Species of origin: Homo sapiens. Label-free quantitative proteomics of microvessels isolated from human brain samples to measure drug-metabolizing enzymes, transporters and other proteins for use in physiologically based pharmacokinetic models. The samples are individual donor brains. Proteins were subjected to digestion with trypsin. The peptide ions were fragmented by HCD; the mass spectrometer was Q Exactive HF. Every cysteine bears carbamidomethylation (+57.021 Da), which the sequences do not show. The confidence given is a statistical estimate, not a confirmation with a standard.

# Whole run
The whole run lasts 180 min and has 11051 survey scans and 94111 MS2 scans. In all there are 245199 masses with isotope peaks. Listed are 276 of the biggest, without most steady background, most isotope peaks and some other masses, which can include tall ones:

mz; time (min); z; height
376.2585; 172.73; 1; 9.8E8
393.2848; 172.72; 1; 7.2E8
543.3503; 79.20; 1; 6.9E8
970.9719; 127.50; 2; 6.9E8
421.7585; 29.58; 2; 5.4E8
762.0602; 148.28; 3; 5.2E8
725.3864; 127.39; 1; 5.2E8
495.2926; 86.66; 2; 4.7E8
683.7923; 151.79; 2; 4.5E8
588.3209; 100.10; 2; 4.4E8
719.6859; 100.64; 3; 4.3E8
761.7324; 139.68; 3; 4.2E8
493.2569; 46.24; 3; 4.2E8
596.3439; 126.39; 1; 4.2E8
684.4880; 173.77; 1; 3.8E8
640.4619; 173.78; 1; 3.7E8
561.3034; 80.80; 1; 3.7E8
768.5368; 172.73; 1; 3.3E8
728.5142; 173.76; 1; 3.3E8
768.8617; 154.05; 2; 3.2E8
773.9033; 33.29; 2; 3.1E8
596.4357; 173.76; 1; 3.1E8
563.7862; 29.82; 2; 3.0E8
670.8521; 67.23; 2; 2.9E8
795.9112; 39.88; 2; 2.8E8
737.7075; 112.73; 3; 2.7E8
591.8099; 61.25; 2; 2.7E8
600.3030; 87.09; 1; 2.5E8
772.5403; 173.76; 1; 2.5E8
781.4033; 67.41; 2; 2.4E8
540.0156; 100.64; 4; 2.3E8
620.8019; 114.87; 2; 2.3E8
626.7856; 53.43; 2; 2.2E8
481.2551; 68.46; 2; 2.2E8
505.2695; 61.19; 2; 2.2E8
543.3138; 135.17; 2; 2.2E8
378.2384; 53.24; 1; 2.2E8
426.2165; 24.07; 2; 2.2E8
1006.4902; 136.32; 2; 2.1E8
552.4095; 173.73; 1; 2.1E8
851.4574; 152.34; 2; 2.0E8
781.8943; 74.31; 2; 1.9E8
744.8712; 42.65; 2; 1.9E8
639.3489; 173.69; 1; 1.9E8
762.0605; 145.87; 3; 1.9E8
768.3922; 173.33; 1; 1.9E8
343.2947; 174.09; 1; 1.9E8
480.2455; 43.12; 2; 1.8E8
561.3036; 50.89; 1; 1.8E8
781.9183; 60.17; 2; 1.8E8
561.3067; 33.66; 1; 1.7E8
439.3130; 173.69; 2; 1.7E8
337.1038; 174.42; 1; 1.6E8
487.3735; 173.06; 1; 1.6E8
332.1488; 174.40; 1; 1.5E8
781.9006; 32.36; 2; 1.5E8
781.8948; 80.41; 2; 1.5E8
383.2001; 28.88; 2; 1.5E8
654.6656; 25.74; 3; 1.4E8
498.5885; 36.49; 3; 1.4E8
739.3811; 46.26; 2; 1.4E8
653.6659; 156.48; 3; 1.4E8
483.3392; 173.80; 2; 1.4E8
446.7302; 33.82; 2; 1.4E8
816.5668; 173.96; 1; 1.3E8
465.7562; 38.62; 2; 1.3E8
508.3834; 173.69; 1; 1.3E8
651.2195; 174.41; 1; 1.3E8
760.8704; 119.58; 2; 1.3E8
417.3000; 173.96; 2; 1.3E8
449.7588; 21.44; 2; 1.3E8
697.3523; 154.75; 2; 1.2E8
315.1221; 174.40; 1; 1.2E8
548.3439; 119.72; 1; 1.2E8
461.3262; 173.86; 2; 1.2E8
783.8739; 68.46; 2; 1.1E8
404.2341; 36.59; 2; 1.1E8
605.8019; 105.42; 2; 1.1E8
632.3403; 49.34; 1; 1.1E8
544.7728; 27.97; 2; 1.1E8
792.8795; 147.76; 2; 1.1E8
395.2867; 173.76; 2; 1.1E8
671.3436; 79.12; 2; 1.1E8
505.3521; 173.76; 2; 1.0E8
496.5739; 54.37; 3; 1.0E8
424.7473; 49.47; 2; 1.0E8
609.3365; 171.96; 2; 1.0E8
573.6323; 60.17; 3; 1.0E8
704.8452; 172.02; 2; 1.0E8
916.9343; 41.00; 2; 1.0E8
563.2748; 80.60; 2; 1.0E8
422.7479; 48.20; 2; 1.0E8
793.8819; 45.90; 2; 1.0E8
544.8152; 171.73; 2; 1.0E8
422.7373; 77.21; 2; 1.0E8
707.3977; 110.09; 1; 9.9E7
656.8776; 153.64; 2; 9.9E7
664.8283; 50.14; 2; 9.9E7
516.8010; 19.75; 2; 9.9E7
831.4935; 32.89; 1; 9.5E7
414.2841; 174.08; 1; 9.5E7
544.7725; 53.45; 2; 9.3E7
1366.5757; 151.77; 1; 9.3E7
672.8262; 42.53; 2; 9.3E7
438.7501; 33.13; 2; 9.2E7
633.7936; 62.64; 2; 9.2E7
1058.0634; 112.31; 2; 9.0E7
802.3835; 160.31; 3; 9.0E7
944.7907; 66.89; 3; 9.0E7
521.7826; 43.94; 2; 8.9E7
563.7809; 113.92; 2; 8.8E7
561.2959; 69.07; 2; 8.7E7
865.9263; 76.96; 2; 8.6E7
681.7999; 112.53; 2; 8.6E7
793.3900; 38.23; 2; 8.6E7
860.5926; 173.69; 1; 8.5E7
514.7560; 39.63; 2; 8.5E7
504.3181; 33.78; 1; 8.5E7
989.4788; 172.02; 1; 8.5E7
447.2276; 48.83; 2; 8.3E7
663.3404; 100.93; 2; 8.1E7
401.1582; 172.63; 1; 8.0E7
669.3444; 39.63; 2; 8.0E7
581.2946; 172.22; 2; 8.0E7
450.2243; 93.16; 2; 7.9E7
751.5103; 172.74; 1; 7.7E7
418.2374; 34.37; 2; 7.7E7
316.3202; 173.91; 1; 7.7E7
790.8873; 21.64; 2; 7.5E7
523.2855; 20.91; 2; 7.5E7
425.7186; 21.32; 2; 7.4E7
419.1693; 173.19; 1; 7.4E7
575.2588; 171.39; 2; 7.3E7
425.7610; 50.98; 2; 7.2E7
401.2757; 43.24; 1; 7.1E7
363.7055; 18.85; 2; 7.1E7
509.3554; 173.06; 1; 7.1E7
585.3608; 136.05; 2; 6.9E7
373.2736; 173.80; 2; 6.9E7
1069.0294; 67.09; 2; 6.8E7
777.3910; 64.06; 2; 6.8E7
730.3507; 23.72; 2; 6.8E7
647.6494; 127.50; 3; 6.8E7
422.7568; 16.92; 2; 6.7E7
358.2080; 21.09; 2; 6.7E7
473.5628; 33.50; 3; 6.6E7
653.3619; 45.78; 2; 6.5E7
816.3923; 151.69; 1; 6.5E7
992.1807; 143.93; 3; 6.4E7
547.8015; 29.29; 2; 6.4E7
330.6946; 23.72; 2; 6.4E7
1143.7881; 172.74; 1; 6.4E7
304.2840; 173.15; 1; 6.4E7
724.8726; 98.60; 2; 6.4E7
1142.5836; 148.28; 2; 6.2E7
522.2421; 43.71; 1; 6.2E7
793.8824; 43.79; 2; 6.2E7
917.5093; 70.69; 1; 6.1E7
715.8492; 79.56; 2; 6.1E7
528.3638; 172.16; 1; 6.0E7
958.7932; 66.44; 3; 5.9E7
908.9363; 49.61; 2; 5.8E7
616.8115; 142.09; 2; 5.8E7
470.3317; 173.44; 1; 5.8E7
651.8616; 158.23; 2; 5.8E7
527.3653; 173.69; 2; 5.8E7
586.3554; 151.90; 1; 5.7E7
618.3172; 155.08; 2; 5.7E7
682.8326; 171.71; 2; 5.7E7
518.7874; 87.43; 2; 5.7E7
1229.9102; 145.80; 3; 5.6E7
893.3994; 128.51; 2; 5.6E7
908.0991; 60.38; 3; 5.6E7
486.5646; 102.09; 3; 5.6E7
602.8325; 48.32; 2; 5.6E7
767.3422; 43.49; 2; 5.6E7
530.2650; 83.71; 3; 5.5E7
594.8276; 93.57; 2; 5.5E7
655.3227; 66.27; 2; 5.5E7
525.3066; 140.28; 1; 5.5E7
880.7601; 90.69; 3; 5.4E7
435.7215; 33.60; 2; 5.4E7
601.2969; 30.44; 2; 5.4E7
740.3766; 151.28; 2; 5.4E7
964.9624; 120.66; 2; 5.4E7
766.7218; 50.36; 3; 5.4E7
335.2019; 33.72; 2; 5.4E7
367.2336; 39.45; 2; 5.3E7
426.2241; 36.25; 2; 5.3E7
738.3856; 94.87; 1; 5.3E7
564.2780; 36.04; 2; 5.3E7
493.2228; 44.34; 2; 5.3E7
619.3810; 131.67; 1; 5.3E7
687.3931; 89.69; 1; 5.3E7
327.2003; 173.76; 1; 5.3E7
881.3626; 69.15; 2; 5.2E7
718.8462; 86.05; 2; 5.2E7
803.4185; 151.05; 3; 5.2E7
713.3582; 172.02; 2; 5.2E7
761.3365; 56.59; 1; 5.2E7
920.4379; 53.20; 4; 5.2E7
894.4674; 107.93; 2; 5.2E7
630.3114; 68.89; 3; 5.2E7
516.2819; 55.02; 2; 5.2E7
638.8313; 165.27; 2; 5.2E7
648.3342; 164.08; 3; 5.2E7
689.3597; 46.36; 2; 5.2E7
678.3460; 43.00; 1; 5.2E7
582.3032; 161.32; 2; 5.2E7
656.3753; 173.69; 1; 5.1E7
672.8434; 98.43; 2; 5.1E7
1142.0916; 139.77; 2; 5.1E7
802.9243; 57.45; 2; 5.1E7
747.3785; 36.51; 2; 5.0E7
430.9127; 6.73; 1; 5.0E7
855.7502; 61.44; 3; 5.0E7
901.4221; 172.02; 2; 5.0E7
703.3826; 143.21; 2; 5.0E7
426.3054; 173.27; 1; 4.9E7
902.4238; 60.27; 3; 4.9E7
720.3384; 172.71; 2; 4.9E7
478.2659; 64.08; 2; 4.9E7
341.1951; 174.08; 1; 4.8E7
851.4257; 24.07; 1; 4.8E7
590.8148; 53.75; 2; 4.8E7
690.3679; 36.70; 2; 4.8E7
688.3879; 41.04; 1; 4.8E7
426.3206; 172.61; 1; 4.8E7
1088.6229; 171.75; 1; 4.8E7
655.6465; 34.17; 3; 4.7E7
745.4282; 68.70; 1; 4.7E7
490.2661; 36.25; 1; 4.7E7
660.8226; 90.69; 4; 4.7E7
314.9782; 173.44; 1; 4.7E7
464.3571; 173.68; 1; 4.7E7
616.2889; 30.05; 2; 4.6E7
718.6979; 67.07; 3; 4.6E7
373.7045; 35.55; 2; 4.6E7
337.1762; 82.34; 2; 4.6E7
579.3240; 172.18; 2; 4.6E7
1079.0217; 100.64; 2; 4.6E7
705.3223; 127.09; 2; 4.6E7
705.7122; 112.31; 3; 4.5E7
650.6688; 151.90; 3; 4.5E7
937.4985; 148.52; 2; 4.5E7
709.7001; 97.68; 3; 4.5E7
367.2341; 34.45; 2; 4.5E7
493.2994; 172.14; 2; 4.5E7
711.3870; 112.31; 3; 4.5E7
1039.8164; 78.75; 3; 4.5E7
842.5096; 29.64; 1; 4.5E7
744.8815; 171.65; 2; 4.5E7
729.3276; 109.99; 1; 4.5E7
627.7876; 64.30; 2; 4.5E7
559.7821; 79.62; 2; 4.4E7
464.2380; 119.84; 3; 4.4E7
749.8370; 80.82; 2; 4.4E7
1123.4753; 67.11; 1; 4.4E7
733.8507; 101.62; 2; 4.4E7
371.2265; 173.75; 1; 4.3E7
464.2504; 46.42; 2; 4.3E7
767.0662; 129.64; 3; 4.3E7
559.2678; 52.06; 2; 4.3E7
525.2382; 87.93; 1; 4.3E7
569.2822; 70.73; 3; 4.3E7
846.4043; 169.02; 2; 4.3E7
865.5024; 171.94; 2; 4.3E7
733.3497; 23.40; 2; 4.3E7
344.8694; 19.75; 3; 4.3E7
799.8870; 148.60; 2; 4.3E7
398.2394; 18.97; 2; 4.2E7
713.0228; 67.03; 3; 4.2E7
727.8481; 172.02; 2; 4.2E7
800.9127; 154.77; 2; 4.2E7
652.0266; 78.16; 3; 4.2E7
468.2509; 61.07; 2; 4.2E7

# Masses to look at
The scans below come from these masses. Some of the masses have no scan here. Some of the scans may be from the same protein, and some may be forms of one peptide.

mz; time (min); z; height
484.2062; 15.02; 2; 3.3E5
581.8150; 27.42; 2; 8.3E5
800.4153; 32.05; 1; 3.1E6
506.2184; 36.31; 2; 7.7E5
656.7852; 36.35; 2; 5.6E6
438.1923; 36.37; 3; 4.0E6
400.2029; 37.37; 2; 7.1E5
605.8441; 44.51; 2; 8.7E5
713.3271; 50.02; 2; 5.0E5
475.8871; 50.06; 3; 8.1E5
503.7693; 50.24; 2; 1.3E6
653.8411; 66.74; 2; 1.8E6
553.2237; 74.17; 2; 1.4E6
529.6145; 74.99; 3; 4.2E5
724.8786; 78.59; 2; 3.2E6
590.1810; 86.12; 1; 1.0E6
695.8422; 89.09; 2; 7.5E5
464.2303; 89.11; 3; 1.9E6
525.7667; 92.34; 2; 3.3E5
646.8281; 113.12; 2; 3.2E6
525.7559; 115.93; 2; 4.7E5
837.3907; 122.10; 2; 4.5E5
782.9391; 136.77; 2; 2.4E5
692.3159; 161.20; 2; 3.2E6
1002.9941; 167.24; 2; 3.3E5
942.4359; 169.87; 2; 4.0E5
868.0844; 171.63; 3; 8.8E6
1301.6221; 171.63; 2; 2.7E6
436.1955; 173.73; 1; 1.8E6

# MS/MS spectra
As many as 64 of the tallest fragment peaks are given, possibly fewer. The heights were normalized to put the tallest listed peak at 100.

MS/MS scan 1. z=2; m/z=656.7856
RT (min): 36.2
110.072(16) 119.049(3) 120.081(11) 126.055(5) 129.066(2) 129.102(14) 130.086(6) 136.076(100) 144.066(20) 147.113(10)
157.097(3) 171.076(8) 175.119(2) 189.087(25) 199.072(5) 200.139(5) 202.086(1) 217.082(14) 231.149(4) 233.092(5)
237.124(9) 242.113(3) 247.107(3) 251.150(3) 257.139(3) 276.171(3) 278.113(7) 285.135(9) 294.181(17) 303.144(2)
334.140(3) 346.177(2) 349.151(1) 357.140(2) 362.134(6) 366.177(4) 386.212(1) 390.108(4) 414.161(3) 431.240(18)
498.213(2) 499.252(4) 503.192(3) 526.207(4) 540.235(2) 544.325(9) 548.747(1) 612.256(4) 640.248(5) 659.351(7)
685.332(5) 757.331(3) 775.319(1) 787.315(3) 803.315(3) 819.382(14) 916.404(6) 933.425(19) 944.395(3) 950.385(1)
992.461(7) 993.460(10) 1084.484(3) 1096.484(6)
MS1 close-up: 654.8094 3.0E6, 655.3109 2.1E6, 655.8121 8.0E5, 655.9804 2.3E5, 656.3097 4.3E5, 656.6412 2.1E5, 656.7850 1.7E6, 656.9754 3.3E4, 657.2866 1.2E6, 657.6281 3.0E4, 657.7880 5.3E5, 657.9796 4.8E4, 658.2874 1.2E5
Rank 1: DTYNCDLHFK (0.99)
From: Heterogeneous nuclear ribonucleoprotein U (HNRNPU, Q00839) (or a close relative)
Annotated peaks:
Imm-H 110.07
Imm-F 120.08
y1-H2O 129.10
y1-NH3 130.09
Imm-Y 136.08
y1 147.11
a2 189.09
b2-H2O 199.07
b2 217.08
internal-LH 251.15
internal-HF-CO 257.14
y2-H2O 276.17
internal-YN 278.11
internal-HF 285.14
y2 294.18
b3-H2O 362.13
internal-DLH 366.18
internal-NCD 390.11
y3 431.24
internal-NCDL 503.19
internal-CDLH 526.21
y8-NH3++ 540.24
y4 544.33
y8++ 548.75
y5 659.35
y6 819.38
y7-NH3 916.40
y7 933.43
y8 1096.48

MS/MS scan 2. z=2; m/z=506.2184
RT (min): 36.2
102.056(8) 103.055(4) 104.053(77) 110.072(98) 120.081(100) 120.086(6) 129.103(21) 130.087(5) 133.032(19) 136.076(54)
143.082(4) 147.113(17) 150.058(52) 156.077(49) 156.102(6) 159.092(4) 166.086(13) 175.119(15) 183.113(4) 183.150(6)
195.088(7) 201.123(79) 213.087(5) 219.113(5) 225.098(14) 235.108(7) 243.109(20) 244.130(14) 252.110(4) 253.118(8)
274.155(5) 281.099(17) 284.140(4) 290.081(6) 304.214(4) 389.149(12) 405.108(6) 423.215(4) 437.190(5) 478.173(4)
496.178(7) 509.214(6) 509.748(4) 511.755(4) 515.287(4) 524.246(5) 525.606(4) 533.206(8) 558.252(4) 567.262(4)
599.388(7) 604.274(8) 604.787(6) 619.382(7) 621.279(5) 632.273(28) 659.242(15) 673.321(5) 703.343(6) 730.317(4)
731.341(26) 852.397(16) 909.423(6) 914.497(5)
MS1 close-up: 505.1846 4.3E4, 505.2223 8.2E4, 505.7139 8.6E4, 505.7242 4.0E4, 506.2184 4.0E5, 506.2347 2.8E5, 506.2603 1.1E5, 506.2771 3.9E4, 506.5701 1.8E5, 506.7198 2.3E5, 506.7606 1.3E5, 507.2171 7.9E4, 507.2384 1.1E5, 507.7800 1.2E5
Rank 1: KDCEVVMM (0.99)
From: Heterogeneous nuclear ribonucleoprotein U (HNRNPU, Q00839)
Annotated peaks:
Imm-E 102.06
Imm-M 104.05
y1 150.06
b2 244.13
y2 281.10
internal-CEV 389.15
internal-DCE 405.11
b4 533.21
a5 604.27
b5 632.27
a6 703.34
b6 731.34

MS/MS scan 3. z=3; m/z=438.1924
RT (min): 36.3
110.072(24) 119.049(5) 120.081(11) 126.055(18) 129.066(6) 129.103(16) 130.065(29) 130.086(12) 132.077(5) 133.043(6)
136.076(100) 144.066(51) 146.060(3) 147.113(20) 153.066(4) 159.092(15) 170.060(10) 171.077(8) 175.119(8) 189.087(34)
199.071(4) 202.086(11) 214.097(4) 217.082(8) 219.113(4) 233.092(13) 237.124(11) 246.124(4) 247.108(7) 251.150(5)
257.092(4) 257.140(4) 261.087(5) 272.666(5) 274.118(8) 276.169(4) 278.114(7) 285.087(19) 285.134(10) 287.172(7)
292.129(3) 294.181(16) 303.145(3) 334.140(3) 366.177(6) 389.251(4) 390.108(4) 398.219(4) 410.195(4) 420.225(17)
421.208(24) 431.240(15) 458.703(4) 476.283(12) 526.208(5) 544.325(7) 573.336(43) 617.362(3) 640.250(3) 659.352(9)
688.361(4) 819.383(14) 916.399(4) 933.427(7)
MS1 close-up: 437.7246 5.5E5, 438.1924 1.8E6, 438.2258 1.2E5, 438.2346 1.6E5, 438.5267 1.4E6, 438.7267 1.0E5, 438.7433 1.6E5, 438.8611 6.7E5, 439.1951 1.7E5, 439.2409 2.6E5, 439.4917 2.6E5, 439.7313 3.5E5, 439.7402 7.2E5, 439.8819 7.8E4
Same neutral mass as scan 1, at another charge and at about the same time. Recurring here: that scan's b2, y1, y2, y3, y4, y5, y6 and y7.
Rank 1: DTYNCDLHFK (0.99)
From: Heterogeneous nuclear ribonucleoprotein U (HNRNPU, Q00839) (or a close relative)
Annotated peaks:
Imm-H 110.07
Imm-F 120.08
y1-H2O 129.10
y1-NH3 130.09
Imm-C(cam) 133.04
Imm-Y 136.08
y1 147.11
a2 189.09
b2-H2O 199.07
b2 217.08
y4++ 272.67
y2-H2O 276.17
y2 294.18
internal-DLH 366.18
internal-NCD 390.11
internal-LHF 398.22
y6++ 410.20
y3 431.24
y7-NH3++ 458.70
internal-CDLH 526.21
y4 544.33
y5 659.35
y6 819.38
y7-NH3 916.40
y7 933.43

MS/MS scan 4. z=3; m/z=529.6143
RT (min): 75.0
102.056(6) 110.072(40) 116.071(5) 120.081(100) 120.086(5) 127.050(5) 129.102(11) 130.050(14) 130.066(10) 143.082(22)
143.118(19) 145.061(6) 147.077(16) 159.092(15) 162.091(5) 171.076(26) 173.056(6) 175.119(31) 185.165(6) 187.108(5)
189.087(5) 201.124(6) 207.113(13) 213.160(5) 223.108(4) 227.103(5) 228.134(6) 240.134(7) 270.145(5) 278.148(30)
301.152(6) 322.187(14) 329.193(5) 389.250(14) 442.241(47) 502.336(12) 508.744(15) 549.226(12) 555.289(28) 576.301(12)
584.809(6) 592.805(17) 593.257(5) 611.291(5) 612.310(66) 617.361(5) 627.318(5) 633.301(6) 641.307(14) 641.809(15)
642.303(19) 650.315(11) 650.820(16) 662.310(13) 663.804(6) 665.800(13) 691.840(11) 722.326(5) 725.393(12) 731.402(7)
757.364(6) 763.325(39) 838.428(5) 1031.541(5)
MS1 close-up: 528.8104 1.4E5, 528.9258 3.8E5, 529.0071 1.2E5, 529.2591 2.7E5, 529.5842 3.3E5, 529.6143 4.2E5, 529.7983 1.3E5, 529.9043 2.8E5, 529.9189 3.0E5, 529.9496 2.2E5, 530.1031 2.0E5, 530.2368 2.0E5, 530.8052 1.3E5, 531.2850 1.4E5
Rank 1: FSAIHSNVNDLLTR (0.95)
From: Beta-1-syntrophin (SNTB1, Q13884)
Annotated peaks:
Imm-H 110.07
Imm-F 120.08
y1 175.12
a2 207.11
a3 278.15
internal-SNV 301.15
internal-AIH 322.19
y3 389.25
y4 502.34
y10-NH3++ 576.30
y10++ 584.81
y5 617.36
y6 731.40
b7 757.36
b8-H2O 838.43
y9 1031.54

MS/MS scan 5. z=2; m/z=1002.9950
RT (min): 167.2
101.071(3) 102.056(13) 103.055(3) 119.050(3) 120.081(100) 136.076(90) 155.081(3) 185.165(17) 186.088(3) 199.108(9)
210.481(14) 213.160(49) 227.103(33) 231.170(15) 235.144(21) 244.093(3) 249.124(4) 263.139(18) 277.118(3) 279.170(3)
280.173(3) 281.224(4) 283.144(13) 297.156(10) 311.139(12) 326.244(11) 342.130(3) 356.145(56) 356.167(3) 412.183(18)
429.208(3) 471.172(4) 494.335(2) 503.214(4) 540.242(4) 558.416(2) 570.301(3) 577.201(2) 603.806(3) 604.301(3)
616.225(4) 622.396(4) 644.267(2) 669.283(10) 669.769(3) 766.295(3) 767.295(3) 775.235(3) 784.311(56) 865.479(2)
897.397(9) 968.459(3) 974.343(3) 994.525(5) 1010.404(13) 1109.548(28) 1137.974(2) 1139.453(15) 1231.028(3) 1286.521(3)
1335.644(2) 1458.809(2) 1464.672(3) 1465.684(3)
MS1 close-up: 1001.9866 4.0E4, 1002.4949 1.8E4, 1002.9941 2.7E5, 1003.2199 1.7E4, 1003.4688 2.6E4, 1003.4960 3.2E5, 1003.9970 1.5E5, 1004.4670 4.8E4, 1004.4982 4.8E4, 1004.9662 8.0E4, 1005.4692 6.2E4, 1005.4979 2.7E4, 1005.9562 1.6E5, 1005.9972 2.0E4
Rank 1: VLLPAQDQEDPEEFYVL (0.99)
From: UBX domain-containing protein 6 (UBXN6, Q9BZV1)
Annotated peaks:
Imm-Q 101.07
Imm-E 102.06
Imm-F 120.08
Imm-Y 136.08
a2 185.17
internal-PE-CO 199.11
b2 213.16
internal-PE 227.10
y2 231.17
internal-YV-CO 235.14
internal-QD 244.09
internal-EF-CO 249.12
internal-YV 263.14
internal-EF 277.12
internal-FY-CO 283.14
internal-PAQ 297.16
internal-FY 311.14
b3 326.24
internal-EDP 342.13
internal-PEE 356.15
internal-PAQD 412.18
internal-EDPE 471.17
b5 494.34
internal-PEEF 503.21
internal-PAQDQ 540.24
b6 622.40
internal-PAQDQE 669.28
b8 865.48
b9 994.53
b10 1109.55
b12 1335.64

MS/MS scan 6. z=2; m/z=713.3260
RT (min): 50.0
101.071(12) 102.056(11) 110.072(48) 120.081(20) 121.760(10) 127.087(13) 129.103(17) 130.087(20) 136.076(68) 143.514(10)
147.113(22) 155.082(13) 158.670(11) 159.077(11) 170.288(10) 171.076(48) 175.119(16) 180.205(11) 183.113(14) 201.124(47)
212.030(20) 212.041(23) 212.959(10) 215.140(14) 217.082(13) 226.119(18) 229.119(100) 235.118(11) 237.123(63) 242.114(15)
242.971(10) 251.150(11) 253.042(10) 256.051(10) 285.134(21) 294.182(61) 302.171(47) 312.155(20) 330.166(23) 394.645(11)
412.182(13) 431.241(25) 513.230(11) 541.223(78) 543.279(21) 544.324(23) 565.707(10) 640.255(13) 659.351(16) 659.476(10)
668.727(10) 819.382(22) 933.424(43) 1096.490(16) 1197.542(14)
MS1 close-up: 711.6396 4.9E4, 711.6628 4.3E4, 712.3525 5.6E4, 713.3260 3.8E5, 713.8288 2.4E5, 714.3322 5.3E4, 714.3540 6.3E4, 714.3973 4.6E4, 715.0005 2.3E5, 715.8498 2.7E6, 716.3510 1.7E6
Against scan 1, the neutral mass is about 113.08 Da heavier. The peaks in common include that scan's y1, y2, y3, y4, y5, y6, y7 and y8. Shifted by that mass: scan 1's b2 to 330.17 (b3 here).
Rank 1: LDTYNCDLHFK (0.75); or IDTYNCDLHFK (0.25)
The sequence fits with Ile and with Leu.
From: Heterogeneous nuclear ribonucleoprotein U (HNRNPU, Q00839) (or a close relative)
Annotated peaks, taking the likeliest candidate:
Imm-H 110.07
Imm-F 120.08
y1-H2O 129.10
y1-NH3 130.09
Imm-Y 136.08
y1 147.11
a2 201.12
internal-DT 217.08
b2 229.12
internal-LH 251.15
internal-HF 285.13
y2 294.18
a3 302.17
b3-H2O 312.16
b3 330.17
y3 431.24
y4 544.32
y5 659.35
y6 819.38
y7 933.42
y8 1096.49
y9 1197.54

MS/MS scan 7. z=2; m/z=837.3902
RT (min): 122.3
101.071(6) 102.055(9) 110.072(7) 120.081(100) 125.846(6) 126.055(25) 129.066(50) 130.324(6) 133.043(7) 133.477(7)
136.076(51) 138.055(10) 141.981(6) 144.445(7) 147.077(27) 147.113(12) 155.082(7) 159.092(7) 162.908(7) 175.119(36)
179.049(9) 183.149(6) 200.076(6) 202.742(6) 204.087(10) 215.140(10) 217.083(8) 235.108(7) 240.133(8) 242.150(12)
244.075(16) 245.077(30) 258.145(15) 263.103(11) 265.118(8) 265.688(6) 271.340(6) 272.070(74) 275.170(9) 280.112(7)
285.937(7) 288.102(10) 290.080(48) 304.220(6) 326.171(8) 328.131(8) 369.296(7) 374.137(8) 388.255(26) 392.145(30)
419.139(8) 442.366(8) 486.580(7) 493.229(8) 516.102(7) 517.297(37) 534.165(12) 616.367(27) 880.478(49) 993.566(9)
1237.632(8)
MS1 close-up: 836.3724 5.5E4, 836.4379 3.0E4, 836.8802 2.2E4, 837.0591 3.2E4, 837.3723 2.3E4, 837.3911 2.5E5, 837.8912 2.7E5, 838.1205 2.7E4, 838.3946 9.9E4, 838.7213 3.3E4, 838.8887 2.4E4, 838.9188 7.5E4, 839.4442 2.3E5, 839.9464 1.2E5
Rank 1: ECFDEITYVELQK (0.99)
From: Heterogeneous nuclear ribonucleoprotein U (HNRNPU, Q00839)
Annotated peaks:
Imm-Q 101.07
a1 102.06
Imm-F 120.08
Imm-C(cam) 133.04
Imm-Y 136.08
y1 147.11
internal-IT 215.14
internal-DE-CO 217.08
internal-FD-CO 235.11
internal-LQ 242.15
internal-DE 245.08
y2-NH3 258.15
internal-FD 263.10
internal-TY 265.12
b2-H2O 272.07
y2 275.17
b2 290.08
internal-FDE-H2O 374.14
y3 388.26
internal-FDE 392.15
b3-H2O 419.14
internal-TYVE 493.23
y4 517.30
b4-H2O 534.17
y5 616.37
y7 880.48
y8 993.57
y10 1237.63

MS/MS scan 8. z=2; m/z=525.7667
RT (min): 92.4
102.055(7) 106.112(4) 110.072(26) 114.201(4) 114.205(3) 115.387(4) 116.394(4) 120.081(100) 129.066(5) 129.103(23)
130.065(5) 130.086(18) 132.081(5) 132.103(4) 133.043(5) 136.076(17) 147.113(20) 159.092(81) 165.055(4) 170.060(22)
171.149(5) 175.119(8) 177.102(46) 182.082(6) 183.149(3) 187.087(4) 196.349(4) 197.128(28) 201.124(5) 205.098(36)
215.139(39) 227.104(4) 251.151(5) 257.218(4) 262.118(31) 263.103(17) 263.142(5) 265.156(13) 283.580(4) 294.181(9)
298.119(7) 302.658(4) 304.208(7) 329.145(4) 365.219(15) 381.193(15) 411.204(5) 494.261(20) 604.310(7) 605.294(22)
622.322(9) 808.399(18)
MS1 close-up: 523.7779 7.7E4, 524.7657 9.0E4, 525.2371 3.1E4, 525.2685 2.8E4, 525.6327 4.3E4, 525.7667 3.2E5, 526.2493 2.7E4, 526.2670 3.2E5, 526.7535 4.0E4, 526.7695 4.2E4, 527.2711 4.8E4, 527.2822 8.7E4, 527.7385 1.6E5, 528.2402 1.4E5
Rank 1: ELWQEAFK (0.99)
From: Eukaryotic translation initiation factor 3 subunit A (EIF3A, Q14152)
Annotated peaks:
a1 102.06
Imm-F 120.08
y1-H2O 129.10
y1-NH3 130.09
y1 147.11
Imm-W 159.09
a2 215.14
y2 294.18
y5-H2O++ 302.66
internal-QEA 329.15
y3 365.22
b3-H2O 411.20
y4 494.26
y5-H2O 604.31
y5-NH3 605.29
y5 622.32
y6 808.40

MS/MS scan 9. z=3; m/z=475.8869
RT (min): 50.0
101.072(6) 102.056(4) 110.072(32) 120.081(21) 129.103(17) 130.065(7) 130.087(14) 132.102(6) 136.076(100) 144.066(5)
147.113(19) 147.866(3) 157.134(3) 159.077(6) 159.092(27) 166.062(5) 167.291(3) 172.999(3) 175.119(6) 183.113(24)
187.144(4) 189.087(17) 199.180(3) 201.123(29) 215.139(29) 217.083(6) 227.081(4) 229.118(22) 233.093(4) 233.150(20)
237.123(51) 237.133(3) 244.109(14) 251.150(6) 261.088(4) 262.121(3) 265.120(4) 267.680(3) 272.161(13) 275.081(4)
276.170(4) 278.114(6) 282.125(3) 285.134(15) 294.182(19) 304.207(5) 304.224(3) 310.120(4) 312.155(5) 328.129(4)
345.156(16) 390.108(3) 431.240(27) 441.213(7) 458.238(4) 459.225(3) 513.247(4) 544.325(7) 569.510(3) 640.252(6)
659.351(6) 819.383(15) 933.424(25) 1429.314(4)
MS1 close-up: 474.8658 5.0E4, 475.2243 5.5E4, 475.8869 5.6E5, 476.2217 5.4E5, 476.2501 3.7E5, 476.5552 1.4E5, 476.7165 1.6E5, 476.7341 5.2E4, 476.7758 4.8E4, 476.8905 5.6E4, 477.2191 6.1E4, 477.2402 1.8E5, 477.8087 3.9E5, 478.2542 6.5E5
Relative to scan 1, the neutral mass is about 113.08 Da heavier. Recurring here: scan 1's y1, y2, y3, y4, y5, y6 and y7.
Rank 1: LDTYNCDLHFK (0.75); or IDTYNCDLHFK (0.25)
The sequence fits with Ile and with Leu.
From: Heterogeneous nuclear ribonucleoprotein U (HNRNPU, Q00839) (or a close relative)
Annotated peaks, taking the likeliest candidate:
Imm-H 110.07
Imm-F 120.08
y1-H2O 129.10
y1-NH3 130.09
Imm-Y 136.08
y1 147.11
internal-DT-CO 189.09
a2 201.12
internal-DT 217.08
b2 229.12
internal-TY-CO 237.12
internal-LH 251.15
internal-TY 265.12
internal-NC 275.08
y2-H2O 276.17
internal-YN 278.11
internal-HF 285.13
y2 294.18
b3-H2O 312.16
internal-NCD 390.11
y3 431.24
internal-DLHF 513.25
y4 544.33
y5 659.35
y6 819.38
y7 933.42

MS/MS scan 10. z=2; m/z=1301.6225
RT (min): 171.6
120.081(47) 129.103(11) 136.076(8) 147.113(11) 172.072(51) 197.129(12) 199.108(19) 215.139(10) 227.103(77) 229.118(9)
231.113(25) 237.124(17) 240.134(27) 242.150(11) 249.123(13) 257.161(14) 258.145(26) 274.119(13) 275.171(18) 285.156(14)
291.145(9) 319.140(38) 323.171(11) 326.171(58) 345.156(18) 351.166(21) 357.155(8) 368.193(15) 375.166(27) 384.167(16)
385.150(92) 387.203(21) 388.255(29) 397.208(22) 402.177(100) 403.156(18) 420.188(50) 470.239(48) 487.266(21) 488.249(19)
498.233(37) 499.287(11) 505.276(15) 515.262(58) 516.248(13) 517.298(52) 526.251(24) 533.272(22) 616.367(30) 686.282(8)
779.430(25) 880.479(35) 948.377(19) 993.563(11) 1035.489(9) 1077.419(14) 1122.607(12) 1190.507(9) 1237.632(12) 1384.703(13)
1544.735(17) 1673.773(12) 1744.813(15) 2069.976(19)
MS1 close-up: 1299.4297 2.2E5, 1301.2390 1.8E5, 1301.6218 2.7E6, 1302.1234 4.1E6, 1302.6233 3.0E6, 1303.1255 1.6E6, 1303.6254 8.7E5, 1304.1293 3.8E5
Against scan 7, this peptide measures about 928.46 Da heavier. Recurring here: that scan's y1, y2, y3, y4, y5, y7, y8 and y10.
Rank 1: GNFTLPEVAECFDEITYVELQK (0.99)
From: Heterogeneous nuclear ribonucleoprotein U (HNRNPU, Q00839)
Annotated peaks:
Imm-F 120.08
y1-H2O 129.10
Imm-Y 136.08
y1 147.11
b2 172.07
internal-TL-H2O 197.13
internal-PE-CO 199.11
internal-TL 215.14
internal-PE 227.10
internal-EV 229.12
internal-FT-H2O 231.11
internal-LQ 242.15
internal-FT 249.12
y2-H2O 257.16
y2-NH3 258.15
y2 275.17
a3 291.15
b3 319.14
internal-PEV 326.17
y3 388.26
internal-PEVA 397.21
b4-H2O 402.18
b4 420.19
y4-H2O 499.29
a5 505.28
b5-H2O 515.26
b5-NH3 516.25
y4 517.30
internal-PEVAE 526.25
b5 533.27
y5 616.37
internal-PEVAEC 686.28
y6 779.43
y7 880.48
y8 993.56
y17++ 1035.49
y9 1122.61
y10 1237.63
y11 1384.70
y12 1544.74
y13 1673.77
y14 1744.81
y17 2069.98

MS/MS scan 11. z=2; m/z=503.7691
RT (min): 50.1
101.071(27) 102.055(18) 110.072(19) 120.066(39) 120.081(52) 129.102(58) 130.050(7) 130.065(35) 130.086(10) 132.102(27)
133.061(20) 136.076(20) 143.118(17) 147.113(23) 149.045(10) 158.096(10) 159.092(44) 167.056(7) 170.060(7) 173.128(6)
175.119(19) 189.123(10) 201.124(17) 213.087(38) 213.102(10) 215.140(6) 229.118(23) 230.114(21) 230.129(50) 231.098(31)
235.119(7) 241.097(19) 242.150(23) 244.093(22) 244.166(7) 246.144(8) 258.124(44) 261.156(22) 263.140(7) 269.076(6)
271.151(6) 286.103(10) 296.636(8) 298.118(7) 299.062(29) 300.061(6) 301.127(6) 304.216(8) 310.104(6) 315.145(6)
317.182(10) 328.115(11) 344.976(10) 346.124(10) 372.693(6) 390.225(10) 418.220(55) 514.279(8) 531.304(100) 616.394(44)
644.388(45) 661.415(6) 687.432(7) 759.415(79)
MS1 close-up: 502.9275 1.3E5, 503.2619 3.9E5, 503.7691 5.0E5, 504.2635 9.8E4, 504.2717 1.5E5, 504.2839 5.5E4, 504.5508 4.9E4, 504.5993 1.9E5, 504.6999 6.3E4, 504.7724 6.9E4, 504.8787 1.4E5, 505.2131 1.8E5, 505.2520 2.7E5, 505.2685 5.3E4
Rank 1: RNFILDQT (0.99)
From: Heterogeneous nuclear ribonucleoprotein U (HNRNPU, Q00839)
Annotated peaks:
Imm-Q 101.07
y1-H2O 102.06
y1 120.07
Imm-F 120.08
y2-H2O 230.11
y2-NH3 231.10
b2 271.15
y3-NH3 346.12
a3 390.23
b3 418.22
b4-NH3 514.28
b4 531.30
a5 616.39
b5 644.39
b6 759.42

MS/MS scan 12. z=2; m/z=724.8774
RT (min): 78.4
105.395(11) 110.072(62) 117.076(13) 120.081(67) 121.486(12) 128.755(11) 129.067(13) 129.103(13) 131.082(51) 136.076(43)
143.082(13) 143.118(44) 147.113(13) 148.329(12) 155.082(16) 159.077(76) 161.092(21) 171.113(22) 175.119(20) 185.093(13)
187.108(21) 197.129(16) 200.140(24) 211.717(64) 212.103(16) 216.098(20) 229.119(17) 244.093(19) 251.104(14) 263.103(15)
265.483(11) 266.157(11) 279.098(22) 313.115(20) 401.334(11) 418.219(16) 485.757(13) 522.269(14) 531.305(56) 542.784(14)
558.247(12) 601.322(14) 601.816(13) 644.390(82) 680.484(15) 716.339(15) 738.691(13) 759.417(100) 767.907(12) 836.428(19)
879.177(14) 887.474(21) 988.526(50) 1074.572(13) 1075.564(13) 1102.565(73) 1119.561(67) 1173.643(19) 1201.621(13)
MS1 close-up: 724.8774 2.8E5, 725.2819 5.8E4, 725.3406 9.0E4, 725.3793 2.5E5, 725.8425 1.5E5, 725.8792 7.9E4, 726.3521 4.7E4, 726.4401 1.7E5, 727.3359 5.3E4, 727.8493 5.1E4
Relative to scan 11, this peptide measures about 442.22 Da heavier. Shared peaks include scan 11's b3, b4, b5 and b6.
Rank 1: RNFILDQTNVSAA (0.99)
From: Heterogeneous nuclear ribonucleoprotein U (HNRNPU, Q00839)
Annotated peaks:
Imm-F 120.08
y2-H2O 143.08
y2 161.09
b3 418.22
b8-H2O++ 485.76
b4 531.31
b9-H2O++ 542.78
b10++ 601.32
b5 644.39
b6 759.42
b7 887.47
b8 988.53
a9 1074.57
b9 1102.57

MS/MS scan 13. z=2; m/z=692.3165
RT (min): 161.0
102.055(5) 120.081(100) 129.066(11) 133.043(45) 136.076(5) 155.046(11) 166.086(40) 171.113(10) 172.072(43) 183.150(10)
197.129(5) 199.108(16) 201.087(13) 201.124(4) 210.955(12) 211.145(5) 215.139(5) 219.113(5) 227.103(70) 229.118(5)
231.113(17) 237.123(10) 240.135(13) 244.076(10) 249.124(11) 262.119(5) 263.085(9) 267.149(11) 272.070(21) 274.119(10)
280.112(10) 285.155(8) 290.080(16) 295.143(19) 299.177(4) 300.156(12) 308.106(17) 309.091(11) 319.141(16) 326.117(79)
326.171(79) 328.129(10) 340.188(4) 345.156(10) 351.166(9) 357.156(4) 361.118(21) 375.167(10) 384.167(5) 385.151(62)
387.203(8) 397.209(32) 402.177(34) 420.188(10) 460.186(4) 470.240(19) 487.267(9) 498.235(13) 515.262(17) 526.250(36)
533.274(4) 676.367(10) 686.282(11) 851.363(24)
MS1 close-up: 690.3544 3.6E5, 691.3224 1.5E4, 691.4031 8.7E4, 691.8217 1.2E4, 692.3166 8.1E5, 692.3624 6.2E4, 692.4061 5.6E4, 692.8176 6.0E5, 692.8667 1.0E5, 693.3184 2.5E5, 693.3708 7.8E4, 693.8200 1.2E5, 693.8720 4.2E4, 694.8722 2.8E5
Compared with scan 10, this peptide measures about 1218.61 Da lighter. Shared peaks include scan 10's b2, b3, b4 and b5. Shifted by that mass: that scan's y11 to 166.09 (y1 here), y12 to 326.12 (y2 here), y17 to 851.36 (y7 here).
Rank 1: GNFTLPEVAECF (0.99)
From: Heterogeneous nuclear ribonucleoprotein U (HNRNPU, Q00839)
Annotated peaks:
Imm-E 102.06
Imm-F 120.08
Imm-C(cam) 133.04
b2-NH3 155.05
y1 166.09
b2 172.07
internal-EVA 300.16
y2-H2O 308.11
b3 319.14
y2 326.12
internal-PEV 326.17
internal-LPE 340.19
internal-AEC 361.12
internal-PEVA 397.21
b4-H2O 402.18
b4 420.19
internal-VAEC 460.19
b5-H2O 515.26
internal-PEVAE 526.25
b5 533.27
internal-PEVAEC 686.28
y7 851.36

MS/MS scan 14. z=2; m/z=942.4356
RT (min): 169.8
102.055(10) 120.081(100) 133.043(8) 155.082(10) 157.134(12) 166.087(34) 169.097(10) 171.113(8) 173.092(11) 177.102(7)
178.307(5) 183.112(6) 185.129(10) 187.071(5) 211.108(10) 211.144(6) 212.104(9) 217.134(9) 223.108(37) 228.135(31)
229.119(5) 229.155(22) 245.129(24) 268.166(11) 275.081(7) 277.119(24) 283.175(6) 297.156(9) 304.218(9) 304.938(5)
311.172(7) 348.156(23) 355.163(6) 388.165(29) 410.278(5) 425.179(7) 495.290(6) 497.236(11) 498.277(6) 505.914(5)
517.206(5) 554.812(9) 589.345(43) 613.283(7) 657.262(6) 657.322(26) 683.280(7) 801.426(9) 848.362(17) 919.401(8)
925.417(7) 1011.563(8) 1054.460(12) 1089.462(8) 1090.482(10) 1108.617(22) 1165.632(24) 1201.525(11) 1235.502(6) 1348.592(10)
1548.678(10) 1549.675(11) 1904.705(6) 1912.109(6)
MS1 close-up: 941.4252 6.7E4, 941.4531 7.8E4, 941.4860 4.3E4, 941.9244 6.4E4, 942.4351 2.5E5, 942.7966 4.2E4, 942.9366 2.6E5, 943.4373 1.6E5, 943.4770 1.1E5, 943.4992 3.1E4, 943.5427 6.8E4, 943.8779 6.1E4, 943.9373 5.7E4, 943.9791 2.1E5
Rank 1: INCLEGTHEFFEAIGF (0.99)
From: UBX domain-containing protein 6 (UBXN6, Q9BZV1)
Annotated peaks:
Imm-E 102.06
Imm-F 120.08
Imm-C(cam) 133.04
y1 166.09
b2-NH3 211.11
y2 223.11
b2 228.14
internal-FEA 348.16
b3 388.17
internal-EGTH 425.18
internal-NCLE 517.21
b8 925.42
b9 1054.46
b10 1201.53
b11 1348.59
b13 1548.68
b13 iso1 1549.68

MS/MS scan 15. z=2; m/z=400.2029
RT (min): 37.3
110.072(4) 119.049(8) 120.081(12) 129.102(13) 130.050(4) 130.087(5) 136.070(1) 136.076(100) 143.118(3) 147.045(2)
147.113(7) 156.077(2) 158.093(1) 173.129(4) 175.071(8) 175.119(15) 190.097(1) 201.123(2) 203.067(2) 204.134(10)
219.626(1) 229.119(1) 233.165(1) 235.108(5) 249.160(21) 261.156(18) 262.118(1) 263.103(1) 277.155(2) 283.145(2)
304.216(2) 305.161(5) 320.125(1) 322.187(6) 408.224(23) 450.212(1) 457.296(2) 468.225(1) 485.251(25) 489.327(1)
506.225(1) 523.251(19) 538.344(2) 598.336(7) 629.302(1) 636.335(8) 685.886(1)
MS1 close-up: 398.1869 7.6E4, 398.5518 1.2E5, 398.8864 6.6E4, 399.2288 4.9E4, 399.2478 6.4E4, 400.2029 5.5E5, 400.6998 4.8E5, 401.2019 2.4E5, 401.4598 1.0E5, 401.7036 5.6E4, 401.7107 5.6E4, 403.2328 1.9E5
Rank 1: YLDFGGK (0.98)
From: Beta-1-syntrophin (SNTB1, Q13884) (or a close relative)
Annotated peaks:
Imm-F 120.08
y1-H2O 129.10
y1-NH3 130.09
Imm-Y 136.08
y1 147.11
internal-LD-CO 201.12
y2 204.13
internal-LD 229.12
internal-DF-CO 235.11
a2 249.16
y3 261.16
internal-FGG 262.12
internal-DF 263.10
b2 277.16
internal-DFG 320.13
y4 408.22
y5-NH3 506.23
y5 523.25
y6 636.34

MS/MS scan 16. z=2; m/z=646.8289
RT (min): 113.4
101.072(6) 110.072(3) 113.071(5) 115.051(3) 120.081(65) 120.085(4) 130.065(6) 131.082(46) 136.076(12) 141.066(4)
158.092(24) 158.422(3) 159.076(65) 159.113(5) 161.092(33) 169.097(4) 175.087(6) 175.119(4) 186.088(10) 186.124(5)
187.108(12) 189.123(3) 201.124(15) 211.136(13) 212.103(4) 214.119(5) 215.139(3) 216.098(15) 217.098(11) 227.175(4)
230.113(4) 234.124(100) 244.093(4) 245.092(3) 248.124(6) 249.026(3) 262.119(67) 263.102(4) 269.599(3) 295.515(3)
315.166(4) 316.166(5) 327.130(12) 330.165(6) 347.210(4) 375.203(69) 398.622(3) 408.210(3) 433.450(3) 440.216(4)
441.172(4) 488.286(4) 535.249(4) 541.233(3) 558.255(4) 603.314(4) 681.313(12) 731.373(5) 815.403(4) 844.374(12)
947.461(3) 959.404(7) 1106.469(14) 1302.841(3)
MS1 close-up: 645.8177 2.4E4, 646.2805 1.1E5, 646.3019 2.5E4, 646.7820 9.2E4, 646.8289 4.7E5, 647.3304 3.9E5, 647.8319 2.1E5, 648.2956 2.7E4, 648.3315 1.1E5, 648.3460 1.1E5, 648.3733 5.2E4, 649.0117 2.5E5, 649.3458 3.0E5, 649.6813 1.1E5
Relative to scan 12, this peptide measures about 156.10 Da lighter. Recurring here: scan 12's y2. Shifted by that mass: that scan's b3 to 262.12 (b2 here), b4 to 375.20 (b3 here), b5 to 488.29 (b4 here), b6 to 603.31 (b5 here), b7 to 731.37 (b6 here).
Rank 1: NFILDQTNVSAA (0.99)
From: Heterogeneous nuclear ribonucleoprotein U (HNRNPU, Q00839)
Annotated peaks:
Imm-Q 101.07
Imm-F 120.08
internal-SA-CO 131.08
internal-SA-H2O 141.07
internal-SA 159.08
internal-VS-CO 159.11
y2 161.09
internal-VS-H2O 169.10
internal-NV-CO 186.12
internal-VS 187.11
internal-NV 214.12
internal-TN 216.10
internal-IL 227.18
y3-H2O 230.11
a2 234.12
internal-DQ 244.09
b2-NH3 245.09
y3 248.12
b2 262.12
internal-TNV 315.17
a3 347.21
b3 375.20
b4 488.29
b5 603.31
b6 731.37

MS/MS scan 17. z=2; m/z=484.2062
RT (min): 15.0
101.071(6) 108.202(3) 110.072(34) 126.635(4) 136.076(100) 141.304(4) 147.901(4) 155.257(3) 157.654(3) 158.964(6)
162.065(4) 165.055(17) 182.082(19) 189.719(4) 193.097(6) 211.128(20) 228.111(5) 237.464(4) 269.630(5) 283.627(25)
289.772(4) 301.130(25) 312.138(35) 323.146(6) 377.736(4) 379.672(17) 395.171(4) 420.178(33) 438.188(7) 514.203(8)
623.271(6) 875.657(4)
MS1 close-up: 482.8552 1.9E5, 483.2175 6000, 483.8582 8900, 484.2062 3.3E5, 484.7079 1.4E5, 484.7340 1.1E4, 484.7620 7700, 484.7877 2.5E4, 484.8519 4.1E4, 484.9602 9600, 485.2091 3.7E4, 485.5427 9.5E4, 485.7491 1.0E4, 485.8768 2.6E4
Rank 1: HYHQGYY (0.95)
From: Heterogeneous nuclear ribonucleoprotein U (HNRNPU, Q00839)
Annotated peaks:
Imm-Q 101.07
Imm-H 110.07
Imm-Y 136.08
y1 182.08
b4++ 283.63
b2 301.13
b5++ 312.14
internal-HQG 323.15
b3-H2O 420.18
b3 438.19
b5 623.27

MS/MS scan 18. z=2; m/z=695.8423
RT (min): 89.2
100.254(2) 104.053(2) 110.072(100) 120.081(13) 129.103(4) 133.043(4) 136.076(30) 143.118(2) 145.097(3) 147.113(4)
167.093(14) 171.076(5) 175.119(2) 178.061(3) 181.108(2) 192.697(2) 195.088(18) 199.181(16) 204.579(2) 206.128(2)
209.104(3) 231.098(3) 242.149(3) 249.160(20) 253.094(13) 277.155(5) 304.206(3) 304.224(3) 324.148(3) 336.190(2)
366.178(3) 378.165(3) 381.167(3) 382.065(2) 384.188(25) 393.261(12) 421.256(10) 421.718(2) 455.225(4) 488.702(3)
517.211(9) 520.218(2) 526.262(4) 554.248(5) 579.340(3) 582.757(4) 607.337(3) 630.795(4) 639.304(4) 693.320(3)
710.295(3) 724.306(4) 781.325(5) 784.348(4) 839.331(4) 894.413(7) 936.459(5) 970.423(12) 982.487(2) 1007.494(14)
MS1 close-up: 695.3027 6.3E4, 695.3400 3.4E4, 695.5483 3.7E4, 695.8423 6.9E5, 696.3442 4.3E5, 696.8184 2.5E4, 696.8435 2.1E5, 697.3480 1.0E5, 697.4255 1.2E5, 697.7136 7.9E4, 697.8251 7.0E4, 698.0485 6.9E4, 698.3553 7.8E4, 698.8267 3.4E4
Rank 1: LLGHWEEAAHDL (0.99)
From: Putative protein FAM10A4 (ST13P4, Q8IZP2) (or a close relative)
Annotated peaks:
Imm-H 110.07
internal-GH-CO 167.09
internal-AH-CO 181.11
internal-GH 195.09
a2 199.18
internal-AH 209.10
internal-HD 253.09
internal-HW 324.15
y3-H2O 366.18
internal-GHW 381.17
y3 384.19
a4 393.26
b4 421.26
y4 455.23
y5 526.26
y9++ 554.25
a5 579.34
y10++ 582.76
b5 607.34
y11++ 639.30
y7 784.35
b8 936.46
y8 970.42
b9 1007.49

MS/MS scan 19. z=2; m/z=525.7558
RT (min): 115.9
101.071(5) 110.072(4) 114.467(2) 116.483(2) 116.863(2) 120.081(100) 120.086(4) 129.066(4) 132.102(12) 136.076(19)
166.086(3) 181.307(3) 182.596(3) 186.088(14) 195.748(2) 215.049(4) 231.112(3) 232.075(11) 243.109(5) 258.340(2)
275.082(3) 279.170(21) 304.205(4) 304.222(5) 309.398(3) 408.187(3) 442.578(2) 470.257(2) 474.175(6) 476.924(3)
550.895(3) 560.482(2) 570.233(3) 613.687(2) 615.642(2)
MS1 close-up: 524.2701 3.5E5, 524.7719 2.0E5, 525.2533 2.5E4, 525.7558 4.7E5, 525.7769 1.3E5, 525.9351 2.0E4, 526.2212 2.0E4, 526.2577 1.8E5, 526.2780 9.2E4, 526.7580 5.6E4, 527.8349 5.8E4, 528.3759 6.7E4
Rank 1: ACNQLGQFL (0.98)
From: AP-2 complex subunit alpha-1 (AP2A1, O95782) (or a close relative)
Annotated peaks:
Imm-Q 101.07
Imm-F 120.08
y1 132.10
internal-GQ 186.09
b2 232.08
internal-NQ 243.11
internal-CN 275.08
y2 279.17
b4 474.18
b5-NH3 570.23

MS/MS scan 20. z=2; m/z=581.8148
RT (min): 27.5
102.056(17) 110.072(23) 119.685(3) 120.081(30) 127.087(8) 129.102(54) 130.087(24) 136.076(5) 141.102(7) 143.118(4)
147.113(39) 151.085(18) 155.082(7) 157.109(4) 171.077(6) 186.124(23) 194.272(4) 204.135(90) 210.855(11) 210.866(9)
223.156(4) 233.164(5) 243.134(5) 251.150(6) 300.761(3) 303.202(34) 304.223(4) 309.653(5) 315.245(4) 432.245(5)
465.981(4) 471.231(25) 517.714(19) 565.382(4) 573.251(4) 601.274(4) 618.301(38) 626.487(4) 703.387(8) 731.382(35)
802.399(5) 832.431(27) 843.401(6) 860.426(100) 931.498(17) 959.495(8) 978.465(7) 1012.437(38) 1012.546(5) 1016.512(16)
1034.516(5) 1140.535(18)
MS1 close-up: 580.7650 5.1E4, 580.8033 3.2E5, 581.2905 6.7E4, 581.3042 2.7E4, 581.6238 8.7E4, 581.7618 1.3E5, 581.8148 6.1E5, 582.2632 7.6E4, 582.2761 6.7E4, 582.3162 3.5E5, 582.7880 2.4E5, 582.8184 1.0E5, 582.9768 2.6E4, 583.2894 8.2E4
Rank 1: RANEFLEVGK (0.99)
From: Eukaryotic translation initiation factor 3 subunit A (EIF3A, Q14152)
Annotated peaks:
Imm-E 102.06
Imm-F 120.08
y1-H2O 129.10
y1-NH3 130.09
y1 147.11
y2-H2O 186.12
y2 204.14
internal-LE 243.13
y3 303.20
b5++ 309.65
y4 432.25
b4 471.23
b5-NH3 601.27
b5 618.30
a6 703.39
b6 731.38
a7 832.43
b7-NH3 843.40
b7 860.43
a8 931.50
b8 959.50
b9 1016.51

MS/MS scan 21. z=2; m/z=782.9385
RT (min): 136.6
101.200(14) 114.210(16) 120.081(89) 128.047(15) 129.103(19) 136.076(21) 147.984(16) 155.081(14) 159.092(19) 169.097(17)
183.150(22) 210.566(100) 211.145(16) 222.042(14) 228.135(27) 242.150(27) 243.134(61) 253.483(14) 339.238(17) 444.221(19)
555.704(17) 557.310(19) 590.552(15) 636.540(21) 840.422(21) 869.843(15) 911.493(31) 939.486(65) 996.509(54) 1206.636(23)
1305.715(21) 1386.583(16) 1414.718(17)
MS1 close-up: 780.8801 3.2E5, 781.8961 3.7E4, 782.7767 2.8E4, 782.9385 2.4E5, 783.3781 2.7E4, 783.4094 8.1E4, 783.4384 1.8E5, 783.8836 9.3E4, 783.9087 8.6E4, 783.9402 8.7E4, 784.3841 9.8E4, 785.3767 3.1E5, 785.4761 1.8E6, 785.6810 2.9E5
Rank 1: RSAELPDAVGPIVQL (0.99)
From: KH domain-containing RNA-binding protein QKI (QKI, Q96PU8)
Annotated peaks:
internal-AVG 228.14
y2-H2O 242.15
y2-NH3 243.13
b4 444.22
b5 557.31
b8 840.42
a9 911.49
b9 939.49
b10 996.51
b12 1206.64
b13 1305.72

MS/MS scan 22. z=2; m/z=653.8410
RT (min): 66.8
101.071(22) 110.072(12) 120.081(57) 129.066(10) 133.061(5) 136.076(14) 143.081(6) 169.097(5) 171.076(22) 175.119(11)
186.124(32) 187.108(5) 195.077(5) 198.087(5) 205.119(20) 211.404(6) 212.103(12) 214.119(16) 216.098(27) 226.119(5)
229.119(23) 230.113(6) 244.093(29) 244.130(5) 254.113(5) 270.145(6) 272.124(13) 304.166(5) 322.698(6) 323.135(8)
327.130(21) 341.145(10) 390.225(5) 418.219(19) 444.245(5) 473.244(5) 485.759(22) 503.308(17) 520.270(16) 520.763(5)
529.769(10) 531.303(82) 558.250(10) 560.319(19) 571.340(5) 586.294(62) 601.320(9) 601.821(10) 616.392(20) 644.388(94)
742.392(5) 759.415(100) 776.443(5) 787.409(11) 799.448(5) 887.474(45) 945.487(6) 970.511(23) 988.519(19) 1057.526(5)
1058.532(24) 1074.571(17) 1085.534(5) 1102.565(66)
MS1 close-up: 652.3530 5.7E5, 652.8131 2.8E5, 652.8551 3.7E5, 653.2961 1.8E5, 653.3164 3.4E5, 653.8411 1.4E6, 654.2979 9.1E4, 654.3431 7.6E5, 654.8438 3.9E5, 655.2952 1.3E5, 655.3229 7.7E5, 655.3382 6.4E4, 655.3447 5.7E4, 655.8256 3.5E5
Relative to scan 12, this peptide measures about 142.07 Da lighter. The peaks in common include scan 12's b3, b4, b5, b6, b7, b8, b9 and b10++.
Rank 1: RNFILDQTNVS (0.99)
From: Heterogeneous nuclear ribonucleoprotein U (HNRNPU, Q00839)
Annotated peaks:
Imm-Q 101.07
Imm-F 120.08
internal-NV-CO 186.12
y2-H2O 187.11
internal-TN-H2O 198.09
y2 205.12
internal-QT-H2O 212.10
internal-NV 214.12
internal-TN 216.10
internal-LD 229.12
internal-QT 230.11
internal-DQ 244.09
b5++ 322.70
a3 390.23
b3 418.22
b7++ 444.25
b8-H2O++ 485.76
a4 503.31
b4 531.30
b10++ 601.32
b10++ iso1 601.82
a5 616.39
b5 644.39
b6-NH3 742.39
b6 759.42
b7 887.47
b8-H2O 970.51
b8 988.52
a9 1074.57
b9-NH3 1085.53
b9 1102.57

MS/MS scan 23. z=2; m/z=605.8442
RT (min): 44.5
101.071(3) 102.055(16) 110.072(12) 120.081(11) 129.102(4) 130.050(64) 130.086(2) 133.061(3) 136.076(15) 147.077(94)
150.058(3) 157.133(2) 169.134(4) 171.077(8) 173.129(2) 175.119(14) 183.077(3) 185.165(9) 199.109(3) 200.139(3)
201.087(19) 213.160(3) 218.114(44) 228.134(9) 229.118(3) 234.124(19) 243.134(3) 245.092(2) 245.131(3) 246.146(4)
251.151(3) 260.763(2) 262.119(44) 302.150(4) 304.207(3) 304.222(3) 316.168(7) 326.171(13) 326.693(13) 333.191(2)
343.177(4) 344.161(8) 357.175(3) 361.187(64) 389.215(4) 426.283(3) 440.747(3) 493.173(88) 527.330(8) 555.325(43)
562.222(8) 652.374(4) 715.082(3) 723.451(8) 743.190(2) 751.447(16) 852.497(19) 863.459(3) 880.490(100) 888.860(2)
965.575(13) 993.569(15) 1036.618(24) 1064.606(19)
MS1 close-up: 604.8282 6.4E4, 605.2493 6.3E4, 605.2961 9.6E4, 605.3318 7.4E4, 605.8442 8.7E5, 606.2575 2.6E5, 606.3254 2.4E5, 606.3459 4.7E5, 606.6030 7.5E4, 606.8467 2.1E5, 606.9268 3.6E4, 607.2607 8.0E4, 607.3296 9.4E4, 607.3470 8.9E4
Rank 1: RVVAEPVELAQ (0.99)
From: NADH dehydrogenase [ubiquinone] iron-sulfur protein 3, mitochondrial (NDUFS3, O75489)
Annotated peaks:
Imm-Q 101.07
Imm-E 102.06
y1-NH3 130.05
y1 147.08
y2-NH3 201.09
y2 218.11
internal-VE 229.12
internal-EL 243.13
internal-EPV 326.17
b6++ 326.69
b4 426.28
b8++ 440.75
a5 527.33
b5 555.33
b6 652.37
a7 723.45
b7 751.45
a8 852.50
b8-NH3 863.46
b8 880.49
a9 965.58
b9 993.57
a10 1036.62
b10 1064.61

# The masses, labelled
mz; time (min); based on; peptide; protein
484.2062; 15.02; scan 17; HYHQGYY; HNRNPU
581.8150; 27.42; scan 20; RANEFLEVGK; EIF3A
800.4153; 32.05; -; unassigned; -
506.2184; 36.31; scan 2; KDCEVVMM; HNRNPU
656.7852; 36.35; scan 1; DTYNCDLHFK; HNRNPU (or a close relative)
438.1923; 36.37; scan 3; DTYNCDLHFK; HNRNPU (or a close relative)
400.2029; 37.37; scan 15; YLDFGGK; SNTB1 (or a close relative)
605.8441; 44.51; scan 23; RVVAEPVELAQ; NDUFS3
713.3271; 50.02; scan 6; LDTYNCDLHFK (I or L uncertain); HNRNPU (or a close relative)
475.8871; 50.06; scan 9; LDTYNCDLHFK (I or L uncertain); HNRNPU (or a close relative)
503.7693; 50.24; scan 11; RNFILDQT; HNRNPU
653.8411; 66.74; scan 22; RNFILDQTNVS; HNRNPU
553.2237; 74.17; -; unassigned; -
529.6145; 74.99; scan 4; FSAIHSNVNDLLTR; SNTB1
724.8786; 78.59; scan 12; RNFILDQTNVSAA; HNRNPU
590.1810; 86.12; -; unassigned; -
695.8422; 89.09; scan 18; LLGHWEEAAHDL; ST13P4 (or a close relative)
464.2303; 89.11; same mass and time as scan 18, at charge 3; LLGHWEEAAHDL; ST13P4 (or a close relative)
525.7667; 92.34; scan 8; ELWQEAFK; EIF3A
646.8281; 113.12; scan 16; NFILDQTNVSAA; HNRNPU
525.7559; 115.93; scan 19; ACNQLGQFL; AP2A1 (or a close relative)
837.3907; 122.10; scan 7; ECFDEITYVELQK; HNRNPU
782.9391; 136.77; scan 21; RSAELPDAVGPIVQL; QKI
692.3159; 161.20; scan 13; GNFTLPEVAECF; HNRNPU
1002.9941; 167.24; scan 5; VLLPAQDQEDPEEFYVL; UBXN6
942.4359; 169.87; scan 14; INCLEGTHEFFEAIGF; UBXN6
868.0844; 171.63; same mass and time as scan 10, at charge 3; GNFTLPEVAECFDEITYVELQK; HNRNPU
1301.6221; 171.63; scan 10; GNFTLPEVAECFDEITYVELQK; HNRNPU
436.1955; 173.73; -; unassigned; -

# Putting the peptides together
- Scans 1, 2, 3, 6, 7, 9, 10, 11, 12, 13, 16, 17 and 22: 11 peptides of Heterogeneous nuclear ribonucleoprotein U (HNRNPU, Q00839). These scans cover residues 290-300, 495-502, 575-587, 638-659 and 819-825 of its 825 residues. 2 of the peptides could also come from a close relative.
- Scans 4 and 15: 2 peptides of Beta-1-syntrophin (SNTB1, Q13884). These scans cover residues 290-303 and 498-504 of its 538 residues. 1 of the peptides could also come from a close relative.
- Scans 5 and 14: 2 peptides of UBX domain-containing protein 6 (UBXN6, Q9BZV1). These scans cover residues 208-223 and 226-242 of its 441 residues.
- Scans 8 and 20: 2 peptides of Eukaryotic translation initiation factor 3 subunit A (EIF3A, Q14152). These scans cover residues 14-23 and 244-251 of its 1382 residues.